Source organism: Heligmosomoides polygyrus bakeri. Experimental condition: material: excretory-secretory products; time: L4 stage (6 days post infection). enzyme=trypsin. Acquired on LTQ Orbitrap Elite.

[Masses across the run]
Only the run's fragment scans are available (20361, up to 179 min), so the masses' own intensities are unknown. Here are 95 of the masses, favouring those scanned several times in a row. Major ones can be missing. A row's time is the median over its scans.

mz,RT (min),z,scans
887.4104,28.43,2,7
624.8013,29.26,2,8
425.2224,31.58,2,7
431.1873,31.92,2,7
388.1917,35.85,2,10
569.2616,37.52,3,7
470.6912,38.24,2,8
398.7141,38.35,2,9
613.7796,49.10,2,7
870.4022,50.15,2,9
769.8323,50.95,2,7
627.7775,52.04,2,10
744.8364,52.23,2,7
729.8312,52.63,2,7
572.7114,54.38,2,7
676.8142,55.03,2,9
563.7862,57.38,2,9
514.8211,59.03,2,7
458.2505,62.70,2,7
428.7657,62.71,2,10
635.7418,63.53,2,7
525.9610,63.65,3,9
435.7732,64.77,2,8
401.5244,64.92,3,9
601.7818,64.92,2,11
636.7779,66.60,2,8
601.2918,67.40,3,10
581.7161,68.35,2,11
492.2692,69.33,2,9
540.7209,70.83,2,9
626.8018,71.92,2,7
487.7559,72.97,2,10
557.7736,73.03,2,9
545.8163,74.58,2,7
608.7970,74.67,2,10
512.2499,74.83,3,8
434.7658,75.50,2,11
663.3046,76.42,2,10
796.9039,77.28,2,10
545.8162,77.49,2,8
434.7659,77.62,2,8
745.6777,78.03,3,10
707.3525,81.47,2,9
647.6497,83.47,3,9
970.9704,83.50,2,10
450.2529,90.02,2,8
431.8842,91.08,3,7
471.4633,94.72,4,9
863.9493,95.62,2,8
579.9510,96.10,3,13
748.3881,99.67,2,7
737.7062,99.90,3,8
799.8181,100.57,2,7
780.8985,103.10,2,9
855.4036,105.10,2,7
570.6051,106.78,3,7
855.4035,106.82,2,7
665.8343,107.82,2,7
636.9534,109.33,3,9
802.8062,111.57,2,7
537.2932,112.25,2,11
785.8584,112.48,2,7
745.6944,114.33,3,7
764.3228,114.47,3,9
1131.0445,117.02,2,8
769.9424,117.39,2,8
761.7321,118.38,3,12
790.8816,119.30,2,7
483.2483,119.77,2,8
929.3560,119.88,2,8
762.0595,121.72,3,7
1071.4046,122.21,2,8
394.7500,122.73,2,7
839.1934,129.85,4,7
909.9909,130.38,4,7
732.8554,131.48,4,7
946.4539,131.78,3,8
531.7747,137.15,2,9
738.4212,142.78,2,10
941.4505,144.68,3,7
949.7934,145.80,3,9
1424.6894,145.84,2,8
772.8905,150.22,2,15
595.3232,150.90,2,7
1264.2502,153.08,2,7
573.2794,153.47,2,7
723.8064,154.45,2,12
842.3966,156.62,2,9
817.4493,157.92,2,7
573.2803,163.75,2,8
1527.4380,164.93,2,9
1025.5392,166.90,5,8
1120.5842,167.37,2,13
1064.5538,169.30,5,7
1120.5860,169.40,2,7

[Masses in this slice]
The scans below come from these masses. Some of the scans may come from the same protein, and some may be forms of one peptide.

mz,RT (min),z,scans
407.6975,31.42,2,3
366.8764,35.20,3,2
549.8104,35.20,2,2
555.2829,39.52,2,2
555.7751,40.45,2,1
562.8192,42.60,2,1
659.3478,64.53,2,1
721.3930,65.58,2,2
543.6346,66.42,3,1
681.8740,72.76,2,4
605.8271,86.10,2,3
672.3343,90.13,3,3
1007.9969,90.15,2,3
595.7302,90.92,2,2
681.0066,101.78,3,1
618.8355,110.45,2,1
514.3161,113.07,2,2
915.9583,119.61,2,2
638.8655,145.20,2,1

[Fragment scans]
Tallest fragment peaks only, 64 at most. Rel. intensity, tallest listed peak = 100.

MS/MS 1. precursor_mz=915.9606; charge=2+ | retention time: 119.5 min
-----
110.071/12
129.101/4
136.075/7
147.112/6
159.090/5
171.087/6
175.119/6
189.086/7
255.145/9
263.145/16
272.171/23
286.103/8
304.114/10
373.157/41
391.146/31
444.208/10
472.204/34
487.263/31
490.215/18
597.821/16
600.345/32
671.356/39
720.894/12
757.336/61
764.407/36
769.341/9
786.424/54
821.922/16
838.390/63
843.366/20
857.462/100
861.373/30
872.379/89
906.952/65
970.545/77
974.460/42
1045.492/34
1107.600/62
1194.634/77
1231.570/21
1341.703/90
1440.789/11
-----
Best candidate: STDSVFSHLAWINTPR
Chance of being right: 99%
Peak annotations: 110.071: immonium H | 159.090: immonium W | 175.119: y1 | 189.086: b2 | 255.145: y2-NH3 | 272.171: y2 | 286.103: b3-H2O | 304.114: b3 | 391.146: b4 | 472.204: b5-H2O | 487.263: y4 | 490.215: b5 | 597.821: y10(2+) | 600.345: y5 | 671.356: y11(2+) | 720.894: y12(2+) | 764.407: y13(2+) | 786.424: y6 | 821.922: y14(2+) | 843.366: b8-H2O | 857.462: y7 | 861.373: b8 | 906.952: prec-H2O(2+) | 970.545: y8 | 974.460: b9 | 1045.492: b10 | 1107.600: y9 | 1194.634: y10 | 1231.570: b11 | 1341.703: y11

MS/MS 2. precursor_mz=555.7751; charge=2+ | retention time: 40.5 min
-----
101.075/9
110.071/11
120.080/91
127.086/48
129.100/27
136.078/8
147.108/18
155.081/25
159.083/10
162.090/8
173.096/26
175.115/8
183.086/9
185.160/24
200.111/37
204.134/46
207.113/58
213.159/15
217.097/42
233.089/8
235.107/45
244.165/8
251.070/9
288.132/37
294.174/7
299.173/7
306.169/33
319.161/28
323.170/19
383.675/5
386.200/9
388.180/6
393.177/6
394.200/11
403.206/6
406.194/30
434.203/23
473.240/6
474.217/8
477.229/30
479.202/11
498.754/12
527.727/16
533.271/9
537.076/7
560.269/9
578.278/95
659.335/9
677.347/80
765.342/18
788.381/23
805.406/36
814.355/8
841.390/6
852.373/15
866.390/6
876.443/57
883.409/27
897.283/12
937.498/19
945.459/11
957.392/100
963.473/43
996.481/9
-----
Best candidate: FSAQVTASN(deam)GK
Chance of being right: 99%
Peak annotations: 120.080: immonium F | 204.134: y2 | 207.113: a2 | 217.097: b2-H2O | 235.107: b2 | 288.132: b3-H2O | 299.173: internal-AQV | 319.161: y3 | 388.180: y4-H2O | 394.200: y8-H2O(2+) | 403.206: y8(2+) | 406.194: y4 | 434.203: b4 | 473.240: y10-H2O(2+) | 477.229: y5 | 533.271: b5 | 560.269: y6-H2O | 578.278: y6 | 659.335: y7-H2O | 677.347: y7 | 788.381: y8-NH3 | 805.406: y8 | 876.443: y9 | 945.459: y10-H2O | 963.473: y10

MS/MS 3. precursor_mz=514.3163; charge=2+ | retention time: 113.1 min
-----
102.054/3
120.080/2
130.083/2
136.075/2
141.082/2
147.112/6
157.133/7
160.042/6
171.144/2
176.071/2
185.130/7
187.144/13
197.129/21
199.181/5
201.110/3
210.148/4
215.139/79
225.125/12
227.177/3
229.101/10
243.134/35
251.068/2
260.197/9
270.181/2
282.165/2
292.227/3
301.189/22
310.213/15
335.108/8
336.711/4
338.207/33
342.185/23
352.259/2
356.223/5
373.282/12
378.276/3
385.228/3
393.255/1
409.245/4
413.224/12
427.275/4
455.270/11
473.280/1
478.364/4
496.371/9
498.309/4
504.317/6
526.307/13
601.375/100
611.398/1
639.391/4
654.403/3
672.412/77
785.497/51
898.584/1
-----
Best candidate: ELIAPMLLK
Chance of being right: 99%
Peak annotations: 102.054: a1 | 147.112: y1 | 157.133: internal-IA-CO | 185.130: internal-IA | 199.181: internal-LI-CO | 215.139: a2 | 225.125: b2-H2O | 227.177: internal-LI | 229.101: internal-PM | 243.134: b2 | 260.197: y2 | 301.189: y5(2+) | 336.711: y6(2+) | 338.207: b3-H2O | 342.185: internal-PML | 356.223: b3 | 373.282: y3 | 393.255: y7(2+) | 409.245: b4-H2O | 413.224: internal-IAPM | 455.270: internal-PMLL | 504.317: y4 | 601.375: y5 | 672.412: y6 | 785.497: y7 | 898.584: y8

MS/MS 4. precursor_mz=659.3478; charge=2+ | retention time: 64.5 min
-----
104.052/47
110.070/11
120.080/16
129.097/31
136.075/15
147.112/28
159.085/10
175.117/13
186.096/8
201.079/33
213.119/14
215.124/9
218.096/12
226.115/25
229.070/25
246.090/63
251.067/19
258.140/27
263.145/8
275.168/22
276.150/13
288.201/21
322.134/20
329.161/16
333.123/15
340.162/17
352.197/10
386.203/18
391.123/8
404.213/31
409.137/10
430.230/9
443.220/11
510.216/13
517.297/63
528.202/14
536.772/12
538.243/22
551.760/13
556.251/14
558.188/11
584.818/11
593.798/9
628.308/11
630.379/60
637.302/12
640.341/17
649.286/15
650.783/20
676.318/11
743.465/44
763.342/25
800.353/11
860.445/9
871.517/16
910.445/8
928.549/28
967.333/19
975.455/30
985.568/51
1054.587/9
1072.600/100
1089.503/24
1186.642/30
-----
Best candidate: MNSGGQIILQ(deam)QK
Chance of being right: 70%
Competing matches: MNSGGQIILQQ(deam)K [30%]
The doubt is over which residue is modified.
Peak annotations for the leading candidate: 104.052: immonium M | 147.112: y1 | 218.096: a2 | 246.090: b2 | 275.168: y2 | 333.123: b3 | 386.203: y3-H2O | 404.213: y3 | 517.297: y4 | 584.818: y11-H2O(2+) | 630.379: y5 | 743.465: y6 | 871.517: y7 | 928.549: y8 | 985.568: y9 | 1054.587: y10-H2O | 1072.600: y10 | 1186.642: y11

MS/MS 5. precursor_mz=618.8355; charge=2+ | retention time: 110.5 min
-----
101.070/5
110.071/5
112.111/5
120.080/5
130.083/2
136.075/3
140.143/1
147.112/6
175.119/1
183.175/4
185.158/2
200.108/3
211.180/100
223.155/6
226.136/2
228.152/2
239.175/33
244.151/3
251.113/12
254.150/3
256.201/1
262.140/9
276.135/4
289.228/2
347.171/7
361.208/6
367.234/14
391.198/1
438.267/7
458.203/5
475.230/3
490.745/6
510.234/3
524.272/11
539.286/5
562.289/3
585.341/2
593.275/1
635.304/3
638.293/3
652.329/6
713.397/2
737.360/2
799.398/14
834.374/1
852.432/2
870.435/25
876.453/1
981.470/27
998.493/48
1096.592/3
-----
Best candidate: (+26)-LVQAFQYVDK
Chance of being right: 75%
Competing matches: something else [25%]
Peak annotations: 101.070: immonium Q | 112.111: a1 | 120.080: immonium F | 136.075: immonium Y | 147.112: y1 | 211.180: a2 | 239.175: b2 | 262.140: y2 | 276.135: internal-FQ | 347.171: internal-QAF | 361.208: y3 | 367.234: b3 | 391.198: y6-H2O(2+) | 438.267: b4 | 475.230: internal-QAFQ | 490.745: y8-H2O(2+) | 510.234: internal-AFQY | 524.272: y4 | 585.341: b5 | 635.304: y5-NH3 | 652.329: y5 | 713.397: b6 | 799.398: y6 | 852.432: y7-H2O | 870.435: y7 | 876.453: b7 | 981.470: y8-NH3 | 998.493: y8

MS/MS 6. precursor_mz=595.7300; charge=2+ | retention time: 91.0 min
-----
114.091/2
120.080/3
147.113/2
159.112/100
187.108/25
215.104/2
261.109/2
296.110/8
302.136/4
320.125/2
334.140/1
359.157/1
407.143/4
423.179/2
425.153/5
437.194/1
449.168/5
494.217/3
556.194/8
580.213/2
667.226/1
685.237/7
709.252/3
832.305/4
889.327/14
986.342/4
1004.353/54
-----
Best candidate: SVDGFEMEC(mmts)K
Chance of being right: 99%
Peak annotations: 120.080: immonium F | 147.113: y1 | 159.112: a2 | 187.108: b2 | 215.104: internal-VD | 296.110: y2 | 302.136: b3 | 320.125: internal-DGF | 334.140: internal-GFE | 359.157: b4 | 407.143: y3-H2O | 425.153: y3 | 449.168: internal-DGFE | 556.194: y4 | 667.226: y5-H2O | 685.237: y5 | 832.305: y6 | 889.327: y7 | 986.342: y8-H2O | 1004.353: y8

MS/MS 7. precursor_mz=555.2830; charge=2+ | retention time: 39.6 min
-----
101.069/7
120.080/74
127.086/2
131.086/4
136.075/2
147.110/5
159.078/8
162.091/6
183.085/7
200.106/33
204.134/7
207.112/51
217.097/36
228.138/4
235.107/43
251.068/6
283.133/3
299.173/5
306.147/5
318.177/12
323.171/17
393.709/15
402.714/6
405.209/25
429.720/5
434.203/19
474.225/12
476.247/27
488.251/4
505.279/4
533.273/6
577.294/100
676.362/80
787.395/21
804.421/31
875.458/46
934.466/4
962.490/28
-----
Relative to scan 2, this peptide measures about 0.98 Da lighter. Shared peaks include that scan's b2, b4, b5 and y2. Shifted by that mass: scan 2's y3 to 318.177, y4 to 405.209, y5 to 476.247, y6 to 577.294, y7 to 676.362.
Best candidate: FSAQVTASNGK
Chance of being right: 99%
Peak annotations: 120.080: immonium F | 204.134: y2 | 207.112: a2 | 217.097: b2-H2O | 235.107: b2 | 299.173: internal-AQV | 306.147: b3 | 318.177: y3 | 393.709: y8-H2O(2+) | 402.714: y8(2+) | 405.209: y4 | 429.720: y9-NH3(2+) | 434.203: b4 | 476.247: y5 | 505.279: a5 | 533.273: b5 | 577.294: y6 | 676.362: y7 | 787.395: y8-NH3 | 804.421: y8 | 875.458: y9 | 962.490: y10

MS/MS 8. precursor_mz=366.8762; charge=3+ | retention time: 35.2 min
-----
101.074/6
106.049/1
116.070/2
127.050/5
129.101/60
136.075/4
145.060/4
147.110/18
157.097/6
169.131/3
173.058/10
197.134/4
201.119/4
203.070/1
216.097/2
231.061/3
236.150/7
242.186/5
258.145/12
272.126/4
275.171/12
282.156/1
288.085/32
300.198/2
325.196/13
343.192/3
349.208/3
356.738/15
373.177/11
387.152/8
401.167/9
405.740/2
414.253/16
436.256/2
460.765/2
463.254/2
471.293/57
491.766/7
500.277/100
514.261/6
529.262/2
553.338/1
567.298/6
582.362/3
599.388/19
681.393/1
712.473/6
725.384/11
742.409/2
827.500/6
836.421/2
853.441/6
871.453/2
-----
Best candidate: VGDDLKPVQK
Chance of being right: 99%
Peak annotations: 129.101: a2 | 145.060: internal-GD-CO | 157.097: b2 | 173.058: internal-GD | 231.061: internal-DD | 236.150: y4(2+) | 242.186: internal-LK | 258.145: y2-NH3 | 272.126: b3 | 275.171: y2 | 288.085: internal-GDD | 300.198: y5(2+) | 356.738: y6(2+) | 387.152: b4 | 401.167: internal-GDDL | 405.740: y7-NH3(2+) | 414.253: y7(2+) | 463.254: y8-NH3(2+) | 471.293: y4 | 491.766: y9-NH3(2+) | 500.277: y9(2+) | 582.362: y5-NH3 | 599.388: y5 | 712.473: y6 | 725.384: b7 | 827.500: y7

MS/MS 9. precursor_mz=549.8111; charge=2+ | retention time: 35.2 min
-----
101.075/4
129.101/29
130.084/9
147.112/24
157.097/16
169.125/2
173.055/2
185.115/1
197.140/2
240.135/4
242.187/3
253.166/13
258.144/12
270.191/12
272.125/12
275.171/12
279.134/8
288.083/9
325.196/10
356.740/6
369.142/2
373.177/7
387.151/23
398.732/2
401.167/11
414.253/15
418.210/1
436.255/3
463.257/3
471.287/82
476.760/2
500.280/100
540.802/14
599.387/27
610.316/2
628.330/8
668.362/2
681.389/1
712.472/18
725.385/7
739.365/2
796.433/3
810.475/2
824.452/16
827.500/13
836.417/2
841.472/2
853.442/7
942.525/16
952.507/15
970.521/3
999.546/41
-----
The same neutral mass as scan 8, at another charge and at about the same time. Shared peaks include scan 8's y2, y4, y5, y6, y6(2+), y7, y7(2+) and y9(2+).
Best candidate: VGDDLKPVQK
Chance of being right: 99%
Peak annotations: 129.101: a2 | 147.112: y1 | 157.097: b2 | 173.055: internal-GD | 242.187: internal-LK | 258.144: y2-NH3 | 272.125: b3 | 275.171: y2 | 288.083: internal-GDD | 356.740: y6(2+) | 369.142: b4-H2O | 387.151: b4 | 401.167: internal-GDDL | 414.253: y7(2+) | 463.257: y8-NH3(2+) | 471.287: y4 | 476.760: b9(2+) | 500.280: y9(2+) | 540.802: prec-H2O(2+) | 599.387: y5 | 610.316: b6-H2O | 628.330: b6 | 712.472: y6 | 725.385: b7 | 810.475: y7-NH3 | 824.452: b8 | 827.500: y7 | 942.525: y8 | 952.507: b9 | 999.546: y9

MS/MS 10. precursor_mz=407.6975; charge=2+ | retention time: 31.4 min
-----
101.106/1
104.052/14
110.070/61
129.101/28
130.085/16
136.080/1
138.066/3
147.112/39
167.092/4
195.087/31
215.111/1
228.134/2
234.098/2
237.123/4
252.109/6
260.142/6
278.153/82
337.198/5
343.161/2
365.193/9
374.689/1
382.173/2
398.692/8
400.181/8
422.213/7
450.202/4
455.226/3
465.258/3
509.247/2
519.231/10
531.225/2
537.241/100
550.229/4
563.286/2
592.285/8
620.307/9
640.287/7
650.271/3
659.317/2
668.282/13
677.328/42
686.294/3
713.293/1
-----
Best candidate: HGGLGDMK
Chance of being right: 99%
Peak annotations: 101.106: immonium K | 104.052: immonium M | 110.070: immonium H | 129.101: y1-H2O | 130.085: y1-NH3 | 147.112: y1 | 167.092: a2 | 195.087: b2 | 228.134: internal-GGL | 234.098: b3-H2O | 252.109: b3 | 260.142: y2-H2O | 278.153: y2 | 337.198: a4 | 343.161: internal-GLGD | 365.193: b4 | 398.692: prec-H2O(2+) | 422.213: b5 | 450.202: y4 | 509.247: a6 | 519.231: b6-H2O | 537.241: b6 | 563.286: y5 | 620.307: y6 | 640.287: a7 | 650.271: b7-H2O | 659.317: y7-H2O | 668.282: b7 | 677.328: y7

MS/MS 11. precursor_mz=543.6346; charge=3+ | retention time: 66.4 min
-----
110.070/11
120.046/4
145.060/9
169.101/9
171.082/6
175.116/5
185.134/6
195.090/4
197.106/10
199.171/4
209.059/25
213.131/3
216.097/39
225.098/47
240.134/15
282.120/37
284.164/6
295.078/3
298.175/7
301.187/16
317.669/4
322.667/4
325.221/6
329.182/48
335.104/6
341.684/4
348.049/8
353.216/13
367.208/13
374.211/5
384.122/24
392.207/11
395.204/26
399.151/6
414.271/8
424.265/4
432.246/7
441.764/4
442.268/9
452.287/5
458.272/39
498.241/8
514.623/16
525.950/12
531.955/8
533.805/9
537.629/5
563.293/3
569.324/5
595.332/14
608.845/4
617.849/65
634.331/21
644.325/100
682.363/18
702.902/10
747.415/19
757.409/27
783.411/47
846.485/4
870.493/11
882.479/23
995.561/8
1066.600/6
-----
Best candidate: SHGIPAALVTSHPSVR
Chance of being right: 99%
Peak annotations: 110.070: immonium H | 175.116: y1 | 195.090: internal-HG | 197.106: a2 | 225.098: b2 | 240.134: internal-PAA | 282.120: b3 | 317.669: b7(2+) | 341.684: y6(2+) | 353.216: internal-IPAA | 367.208: a4 | 374.211: b8(2+) | 392.207: y7(2+) | 395.204: b4 | 452.287: internal-PAALV | 458.272: y4 | 514.623: y15(3+) | 533.805: y10(2+) | 537.629: prec-H2O(3+) | 563.293: b6 | 569.324: y11(2+) | 595.332: y5 | 608.845: y12-H2O(2+) | 617.849: y12(2+) | 634.331: b7 | 682.363: y6 | 702.902: y14(2+) | 747.415: b8 | 783.411: y7 | 846.485: b9 | 882.479: y8 | 995.561: y9 | 1066.600: y10

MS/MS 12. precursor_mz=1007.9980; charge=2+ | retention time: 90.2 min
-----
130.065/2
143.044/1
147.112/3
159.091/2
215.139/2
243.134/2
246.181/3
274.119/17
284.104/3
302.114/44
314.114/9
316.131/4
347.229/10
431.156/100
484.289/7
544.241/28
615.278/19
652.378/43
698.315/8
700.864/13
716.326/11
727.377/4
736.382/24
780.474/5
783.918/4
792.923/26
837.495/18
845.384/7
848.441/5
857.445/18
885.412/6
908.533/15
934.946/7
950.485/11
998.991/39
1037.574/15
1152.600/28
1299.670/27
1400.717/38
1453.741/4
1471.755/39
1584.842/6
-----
Best candidate: DWEIATFDEAGKPAHTVK
Chance of being right: 99%
Peak annotations: 147.112: y1 | 159.091: immonium W | 215.139: internal-EI-CO | 243.134: internal-EI | 246.181: y2 | 274.119: a2 | 284.104: b2-H2O | 302.114: b2 | 316.131: internal-WE | 347.229: y3 | 431.156: b3 | 484.289: y4 | 544.241: b4 | 615.278: b5 | 652.378: y6 | 698.315: b6-H2O | 700.864: y13(2+) | 716.326: b6 | 727.377: y14-H2O(2+) | 736.382: y14(2+) | 780.474: y7 | 783.918: y15-H2O(2+) | 792.923: y15(2+) | 837.495: y8 | 845.384: b7-H2O | 848.441: y16-H2O(2+) | 857.445: y16(2+) | 885.412: b16(2+) | 908.533: y9 | 934.946: b17(2+) | 950.485: y17(2+) | 998.991: prec-H2O(2+) | 1037.574: y10 | 1152.600: y11 | 1299.670: y12 | 1400.717: y13 | 1453.741: y14-H2O | 1471.755: y14 | 1584.842: y15

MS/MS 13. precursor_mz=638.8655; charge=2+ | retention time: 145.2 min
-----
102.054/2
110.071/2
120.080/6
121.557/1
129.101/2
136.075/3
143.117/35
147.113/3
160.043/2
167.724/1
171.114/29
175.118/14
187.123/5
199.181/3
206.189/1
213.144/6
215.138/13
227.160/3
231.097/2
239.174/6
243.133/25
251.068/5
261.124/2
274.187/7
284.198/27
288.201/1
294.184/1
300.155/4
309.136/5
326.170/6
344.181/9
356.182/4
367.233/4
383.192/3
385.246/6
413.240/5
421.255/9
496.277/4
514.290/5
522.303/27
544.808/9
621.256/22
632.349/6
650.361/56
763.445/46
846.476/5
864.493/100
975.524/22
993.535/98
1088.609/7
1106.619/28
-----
Best candidate: GLLETLQTFVR
Chance of being right: 99%
Peak annotations: 102.054: immonium E | 120.080: immonium F | 143.117: a2 | 171.114: b2 | 175.118: y1 | 215.138: internal-TL | 231.097: internal-ET | 243.133: internal-LE | 274.187: y2 | 284.198: b3 | 326.170: internal-LET-H2O | 344.181: internal-LET | 385.246: a4 | 413.240: b4 | 421.255: y3 | 496.277: b5-H2O | 514.290: b5 | 522.303: y4 | 544.808: y9-H2O(2+) | 632.349: y5-H2O | 650.361: y5 | 763.445: y6 | 846.476: y7-H2O | 864.493: y7 | 975.524: y8-H2O | 993.535: y8 | 1088.609: y9-H2O | 1106.619: y9

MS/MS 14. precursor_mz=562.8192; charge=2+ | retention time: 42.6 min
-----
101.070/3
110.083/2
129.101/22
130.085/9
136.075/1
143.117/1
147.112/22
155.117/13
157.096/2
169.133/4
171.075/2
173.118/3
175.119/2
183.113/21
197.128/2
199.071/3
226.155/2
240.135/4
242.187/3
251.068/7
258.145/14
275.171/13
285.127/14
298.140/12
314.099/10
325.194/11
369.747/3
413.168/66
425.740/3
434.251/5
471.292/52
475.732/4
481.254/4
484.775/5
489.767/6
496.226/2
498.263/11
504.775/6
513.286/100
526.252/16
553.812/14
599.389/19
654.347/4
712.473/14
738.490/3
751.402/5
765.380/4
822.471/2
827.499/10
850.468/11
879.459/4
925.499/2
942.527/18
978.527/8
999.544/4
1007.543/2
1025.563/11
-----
Best candidate: no peptide assigned

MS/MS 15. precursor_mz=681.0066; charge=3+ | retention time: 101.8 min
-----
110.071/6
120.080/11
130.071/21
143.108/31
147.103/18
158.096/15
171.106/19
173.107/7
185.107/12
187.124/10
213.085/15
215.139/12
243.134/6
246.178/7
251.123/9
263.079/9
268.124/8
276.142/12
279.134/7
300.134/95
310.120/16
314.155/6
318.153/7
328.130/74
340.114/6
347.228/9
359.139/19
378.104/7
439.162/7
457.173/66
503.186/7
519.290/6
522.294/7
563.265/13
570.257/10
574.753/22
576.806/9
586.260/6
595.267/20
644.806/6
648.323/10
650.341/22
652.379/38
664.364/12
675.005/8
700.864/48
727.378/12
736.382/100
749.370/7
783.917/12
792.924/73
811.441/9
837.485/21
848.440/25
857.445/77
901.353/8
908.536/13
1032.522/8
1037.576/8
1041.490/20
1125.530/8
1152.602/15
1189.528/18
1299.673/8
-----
Relative to scan 12, the neutral mass is about 26.02 Da heavier. Shared peaks include scan 12's y9, y10, y11, y12, y13(2+), y14(2+), y15(2+) and y16(2+). Moved by the same mass: that scan's b2 to 328.130, b3 to 457.173, b4 to 570.257.
Best candidate: (+26)-DWEIATFDEAGKPAHTVK
Chance of being right: 65%
Competing matches: something else [35%]
Peak annotations: 110.071: immonium H | 120.080: immonium F | 215.139: internal-EI-CO | 243.134: internal-EI | 300.134: a2 | 310.120: b2-H2O | 328.130: b2 | 347.228: y3 | 439.162: b3-H2O | 457.173: b3 | 519.290: y10(2+) | 570.257: b4 | 576.806: y11(2+) | 650.341: y12(2+) | 652.379: y6 | 675.005: prec-H2O(3+) | 700.864: y13(2+) | 727.378: y14-H2O(2+) | 736.382: y14(2+) | 783.917: y15-H2O(2+) | 792.924: y15(2+) | 848.440: y16-H2O(2+) | 857.445: y16(2+) | 908.536: y9 | 1037.576: y10 | 1152.602: y11 | 1299.673: y12

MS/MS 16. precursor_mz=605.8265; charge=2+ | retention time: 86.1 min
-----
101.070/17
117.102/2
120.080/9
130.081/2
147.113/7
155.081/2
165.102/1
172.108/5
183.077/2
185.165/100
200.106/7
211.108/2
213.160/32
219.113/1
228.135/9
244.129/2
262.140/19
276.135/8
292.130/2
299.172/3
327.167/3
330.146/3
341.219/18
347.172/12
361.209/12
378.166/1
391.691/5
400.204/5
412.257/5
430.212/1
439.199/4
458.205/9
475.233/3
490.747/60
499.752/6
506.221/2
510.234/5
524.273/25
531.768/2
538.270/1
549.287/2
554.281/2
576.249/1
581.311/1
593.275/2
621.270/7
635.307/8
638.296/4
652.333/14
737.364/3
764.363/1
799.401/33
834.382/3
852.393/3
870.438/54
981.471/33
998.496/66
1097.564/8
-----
Best candidate: LVQAFQYVDK
Chance of being right: 99%
Peak annotations: 101.070: immonium Q | 120.080: immonium F | 147.113: y1 | 185.165: a2 | 213.160: b2 | 219.113: internal-AF | 228.135: internal-VQ | 244.129: y2-H2O | 262.140: y2 | 276.135: internal-FQ | 292.130: internal-QY | 299.172: internal-VQA | 341.219: b3 | 347.172: internal-QAF | 361.209: y3 | 378.166: internal-YVD | 391.691: y6-NH3(2+) | 400.204: y6(2+) | 412.257: b4 | 439.199: internal-FQY | 475.233: internal-QAFQ | 490.747: y8-H2O(2+) | 499.752: y8(2+) | 510.234: internal-AFQY | 524.273: y4 | 538.270: internal-FQYV | 549.287: y9(2+) | 635.307: y5-NH3 | 652.333: y5 | 799.401: y6 | 870.438: y7 | 981.471: y8-NH3 | 998.496: y8 | 1097.564: y9

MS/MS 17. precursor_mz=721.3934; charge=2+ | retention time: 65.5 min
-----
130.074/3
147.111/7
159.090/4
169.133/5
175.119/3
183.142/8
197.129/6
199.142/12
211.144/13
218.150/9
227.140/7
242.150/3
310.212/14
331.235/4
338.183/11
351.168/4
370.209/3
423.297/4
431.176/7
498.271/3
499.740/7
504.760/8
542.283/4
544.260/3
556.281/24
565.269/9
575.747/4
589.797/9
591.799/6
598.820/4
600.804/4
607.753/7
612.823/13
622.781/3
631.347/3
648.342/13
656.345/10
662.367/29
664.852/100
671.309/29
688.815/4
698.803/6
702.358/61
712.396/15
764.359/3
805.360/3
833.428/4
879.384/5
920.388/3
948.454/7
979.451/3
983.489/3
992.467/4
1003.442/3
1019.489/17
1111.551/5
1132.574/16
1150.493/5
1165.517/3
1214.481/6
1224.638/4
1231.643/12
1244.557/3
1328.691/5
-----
Best candidate: IPVLADTNHQIAK with a sodium ion in place of a proton (+21.982 Da); the site is not settled
Chance of being right: 90%
Peak annotations: 147.111: y1 | 169.133: internal-PV-CO | 197.129: internal-PV | 211.144: b2 | 218.150: y2 | 242.150: internal-QI | 310.212: b3 | 331.235: y3 | 423.297: b4 | 556.281: b10(2+) | 612.823: b11(2+) | 631.347: b6 | 648.342: b12(2+) | 656.345: y12-NH3(2+) | 664.852: y12(2+) | 948.454: y8 | 983.489: b9 | 1019.489: y9 | 1111.551: b10 | 1132.574: y10 | 1224.638: b11 | 1231.643: y11 | 1328.691: y12

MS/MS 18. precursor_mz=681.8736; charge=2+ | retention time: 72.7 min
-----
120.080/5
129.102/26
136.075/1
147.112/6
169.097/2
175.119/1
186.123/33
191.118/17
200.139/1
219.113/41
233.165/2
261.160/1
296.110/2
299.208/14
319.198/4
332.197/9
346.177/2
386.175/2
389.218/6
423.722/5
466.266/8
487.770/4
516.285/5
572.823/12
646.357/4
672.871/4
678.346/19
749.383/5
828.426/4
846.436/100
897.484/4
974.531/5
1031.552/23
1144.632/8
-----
Best candidate: AFIGKPAPDFTAK
Chance of being right: 99%
Peak annotations: 120.080: immonium F | 129.102: y1-H2O | 147.112: y1 | 169.097: internal-PA | 186.123: internal-GK | 191.118: a2 | 200.139: y2-H2O | 219.113: b2 | 233.165: internal-FI-CO | 261.160: internal-FI | 299.208: internal-IGK | 319.198: y3 | 332.197: b3 | 389.218: b4 | 423.722: y8(2+) | 466.266: y4 | 487.770: y9(2+) | 516.285: y10(2+) | 572.823: y11(2+) | 646.357: y12(2+) | 672.871: prec-H2O(2+) | 678.346: y6 | 749.383: y7 | 828.426: y8-H2O | 846.436: y8 | 897.484: b9 | 974.531: y9 | 1031.552: y10 | 1144.632: y11

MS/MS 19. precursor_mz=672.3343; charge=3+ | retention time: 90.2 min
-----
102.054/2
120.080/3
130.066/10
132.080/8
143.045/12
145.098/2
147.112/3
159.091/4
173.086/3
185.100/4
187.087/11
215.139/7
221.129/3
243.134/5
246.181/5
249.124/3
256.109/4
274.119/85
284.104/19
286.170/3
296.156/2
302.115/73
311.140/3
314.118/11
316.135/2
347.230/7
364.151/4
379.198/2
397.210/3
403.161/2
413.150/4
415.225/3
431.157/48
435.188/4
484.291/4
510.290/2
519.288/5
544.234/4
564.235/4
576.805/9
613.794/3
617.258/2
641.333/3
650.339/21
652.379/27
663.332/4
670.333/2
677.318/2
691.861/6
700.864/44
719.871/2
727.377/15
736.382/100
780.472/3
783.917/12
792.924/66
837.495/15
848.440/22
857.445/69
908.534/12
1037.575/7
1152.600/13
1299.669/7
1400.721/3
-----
The same neutral mass as scan 12, at another charge and at about the same time. The peaks in common include scan 12's y10, y11, y12, y13, y13(2+), y14(2+), y15(2+) and y16(2+).
Best candidate: DWEIATFDEAGKPAHTVK
Chance of being right: 99%
Peak annotations: 102.054: immonium E | 120.080: immonium F | 147.112: y1 | 159.091: immonium W | 215.139: internal-EI-CO | 221.129: internal-TF-CO | 243.134: internal-EI | 246.181: y2 | 249.124: internal-TF | 274.119: a2 | 284.104: b2-H2O | 302.115: b2 | 347.230: y3 | 364.151: internal-TFD | 403.161: a3 | 413.150: b3-H2O | 431.157: b3 | 435.188: internal-ATFD | 484.291: y4 | 510.290: y10-H2O(2+) | 519.288: y10(2+) | 576.805: y11(2+) | 641.333: y12-H2O(2+) | 650.339: y12(2+) | 652.379: y6 | 691.861: y13-H2O(2+) | 700.864: y13(2+) | 727.377: y14-H2O(2+) | 736.382: y14(2+) | 780.472: y7 | 783.917: y15-H2O(2+) | 792.924: y15(2+) | 837.495: y8 | 848.440: y16-H2O(2+) | 857.445: y16(2+) | 908.534: y9 | 1037.575: y10 | 1152.600: y11 | 1299.669: y12 | 1400.721: y13

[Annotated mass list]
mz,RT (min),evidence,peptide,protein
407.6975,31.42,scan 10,HGGLGDMK,thioredoxin-dependent peroxiredoxin (A0A183GP77)
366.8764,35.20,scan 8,VGDDLKPVQK,Cystatin domain-containing protein (A0A183FVV0)
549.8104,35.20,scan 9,VGDDLKPVQK,Cystatin domain-containing protein (A0A183FVV0)
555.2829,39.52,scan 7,FSAQVTASNGK,Cystatin domain-containing protein (A0A183FVV0)
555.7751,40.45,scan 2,FSAQVTASN(deam)GK,Cystatin domain-containing protein (A0A183FVV0)
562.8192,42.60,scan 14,no label,-
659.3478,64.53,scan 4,MNSGGQIILQ(deam)QK (site uncertain),CVNH domain-containing protein (A0A3P7X8M9)
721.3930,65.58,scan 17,IPVLADTNHQIAK with a sodium ion in place of a proton (+21.982 Da); the site is not settled,thioredoxin-dependent peroxiredoxin (A0A183GP77)
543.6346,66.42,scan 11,SHGIPAALVTSHPSVR,D-lactate dehydratase (A0A183FID5)
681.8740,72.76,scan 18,AFIGKPAPDFTAK,thioredoxin-dependent peroxiredoxin (A0A183GP77)
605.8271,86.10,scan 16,LVQAFQYVDK,thioredoxin-dependent peroxiredoxin (A0A183GP77)
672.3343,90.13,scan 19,DWEIATFDEAGKPAHTVK,Cystatin domain-containing protein (A0A183FVV0)
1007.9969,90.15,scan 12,DWEIATFDEAGKPAHTVK,Cystatin domain-containing protein (A0A183FVV0)
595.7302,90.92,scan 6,SVDGFEMEC(mmts)K,CVNH domain-containing protein (A0A3P7X8M9)
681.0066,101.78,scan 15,(+26)-DWEIATFDEAGKPAHTVK (uncertain),"Cystatin domain-containing protein (A0A183FVV0), if the peptide is right"
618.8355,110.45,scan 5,(+26)-LVQAFQYVDK (uncertain),"thioredoxin-dependent peroxiredoxin (A0A183GP77), if the peptide is right"
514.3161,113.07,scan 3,ELIAPMLLK,D-lactate dehydratase (A0A183FID5)
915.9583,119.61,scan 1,STDSVFSHLAWINTPR,thioredoxin-dependent peroxiredoxin (A0A183GP77)
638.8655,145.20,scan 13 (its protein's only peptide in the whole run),GLLETLQTFVR,Adenylyl cyclase-associated protein (A0A183FHN2) (rests on one peptide)

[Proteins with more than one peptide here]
- Scans 1, 10, 16, 17 and 18: 5 peptides of thioredoxin-dependent peroxiredoxin (HPBE_LOCUS24496, A0A183GP77). These scans cover residues 4-16, 74-89, 91-111 and 156-165 of its 196 residues. Scan 5 may belong here too.
- Scans 2, 7, 8, 9, 12 and 19: 3 peptides of Cystatin domain-containing protein (HPBE_LOCUS12496, A0A183FVV0). These scans cover residues 31-41, 68-85 and 98-107 of its 122 residues. Scan 15 may belong here too.
- Scans 3 and 11: 2 peptides of D-lactate dehydratase (HPBE_LOCUS6647, A0A183FID5). These scans cover residues 112-127 and 176-184 of its 185 residues.
- Scans 4 and 6: 2 peptides of CVNH domain-containing protein (HPBE_LOCUS6989, A0A3P7X8M9). These scans cover residues 78-89 and 140-149 of its 184 residues.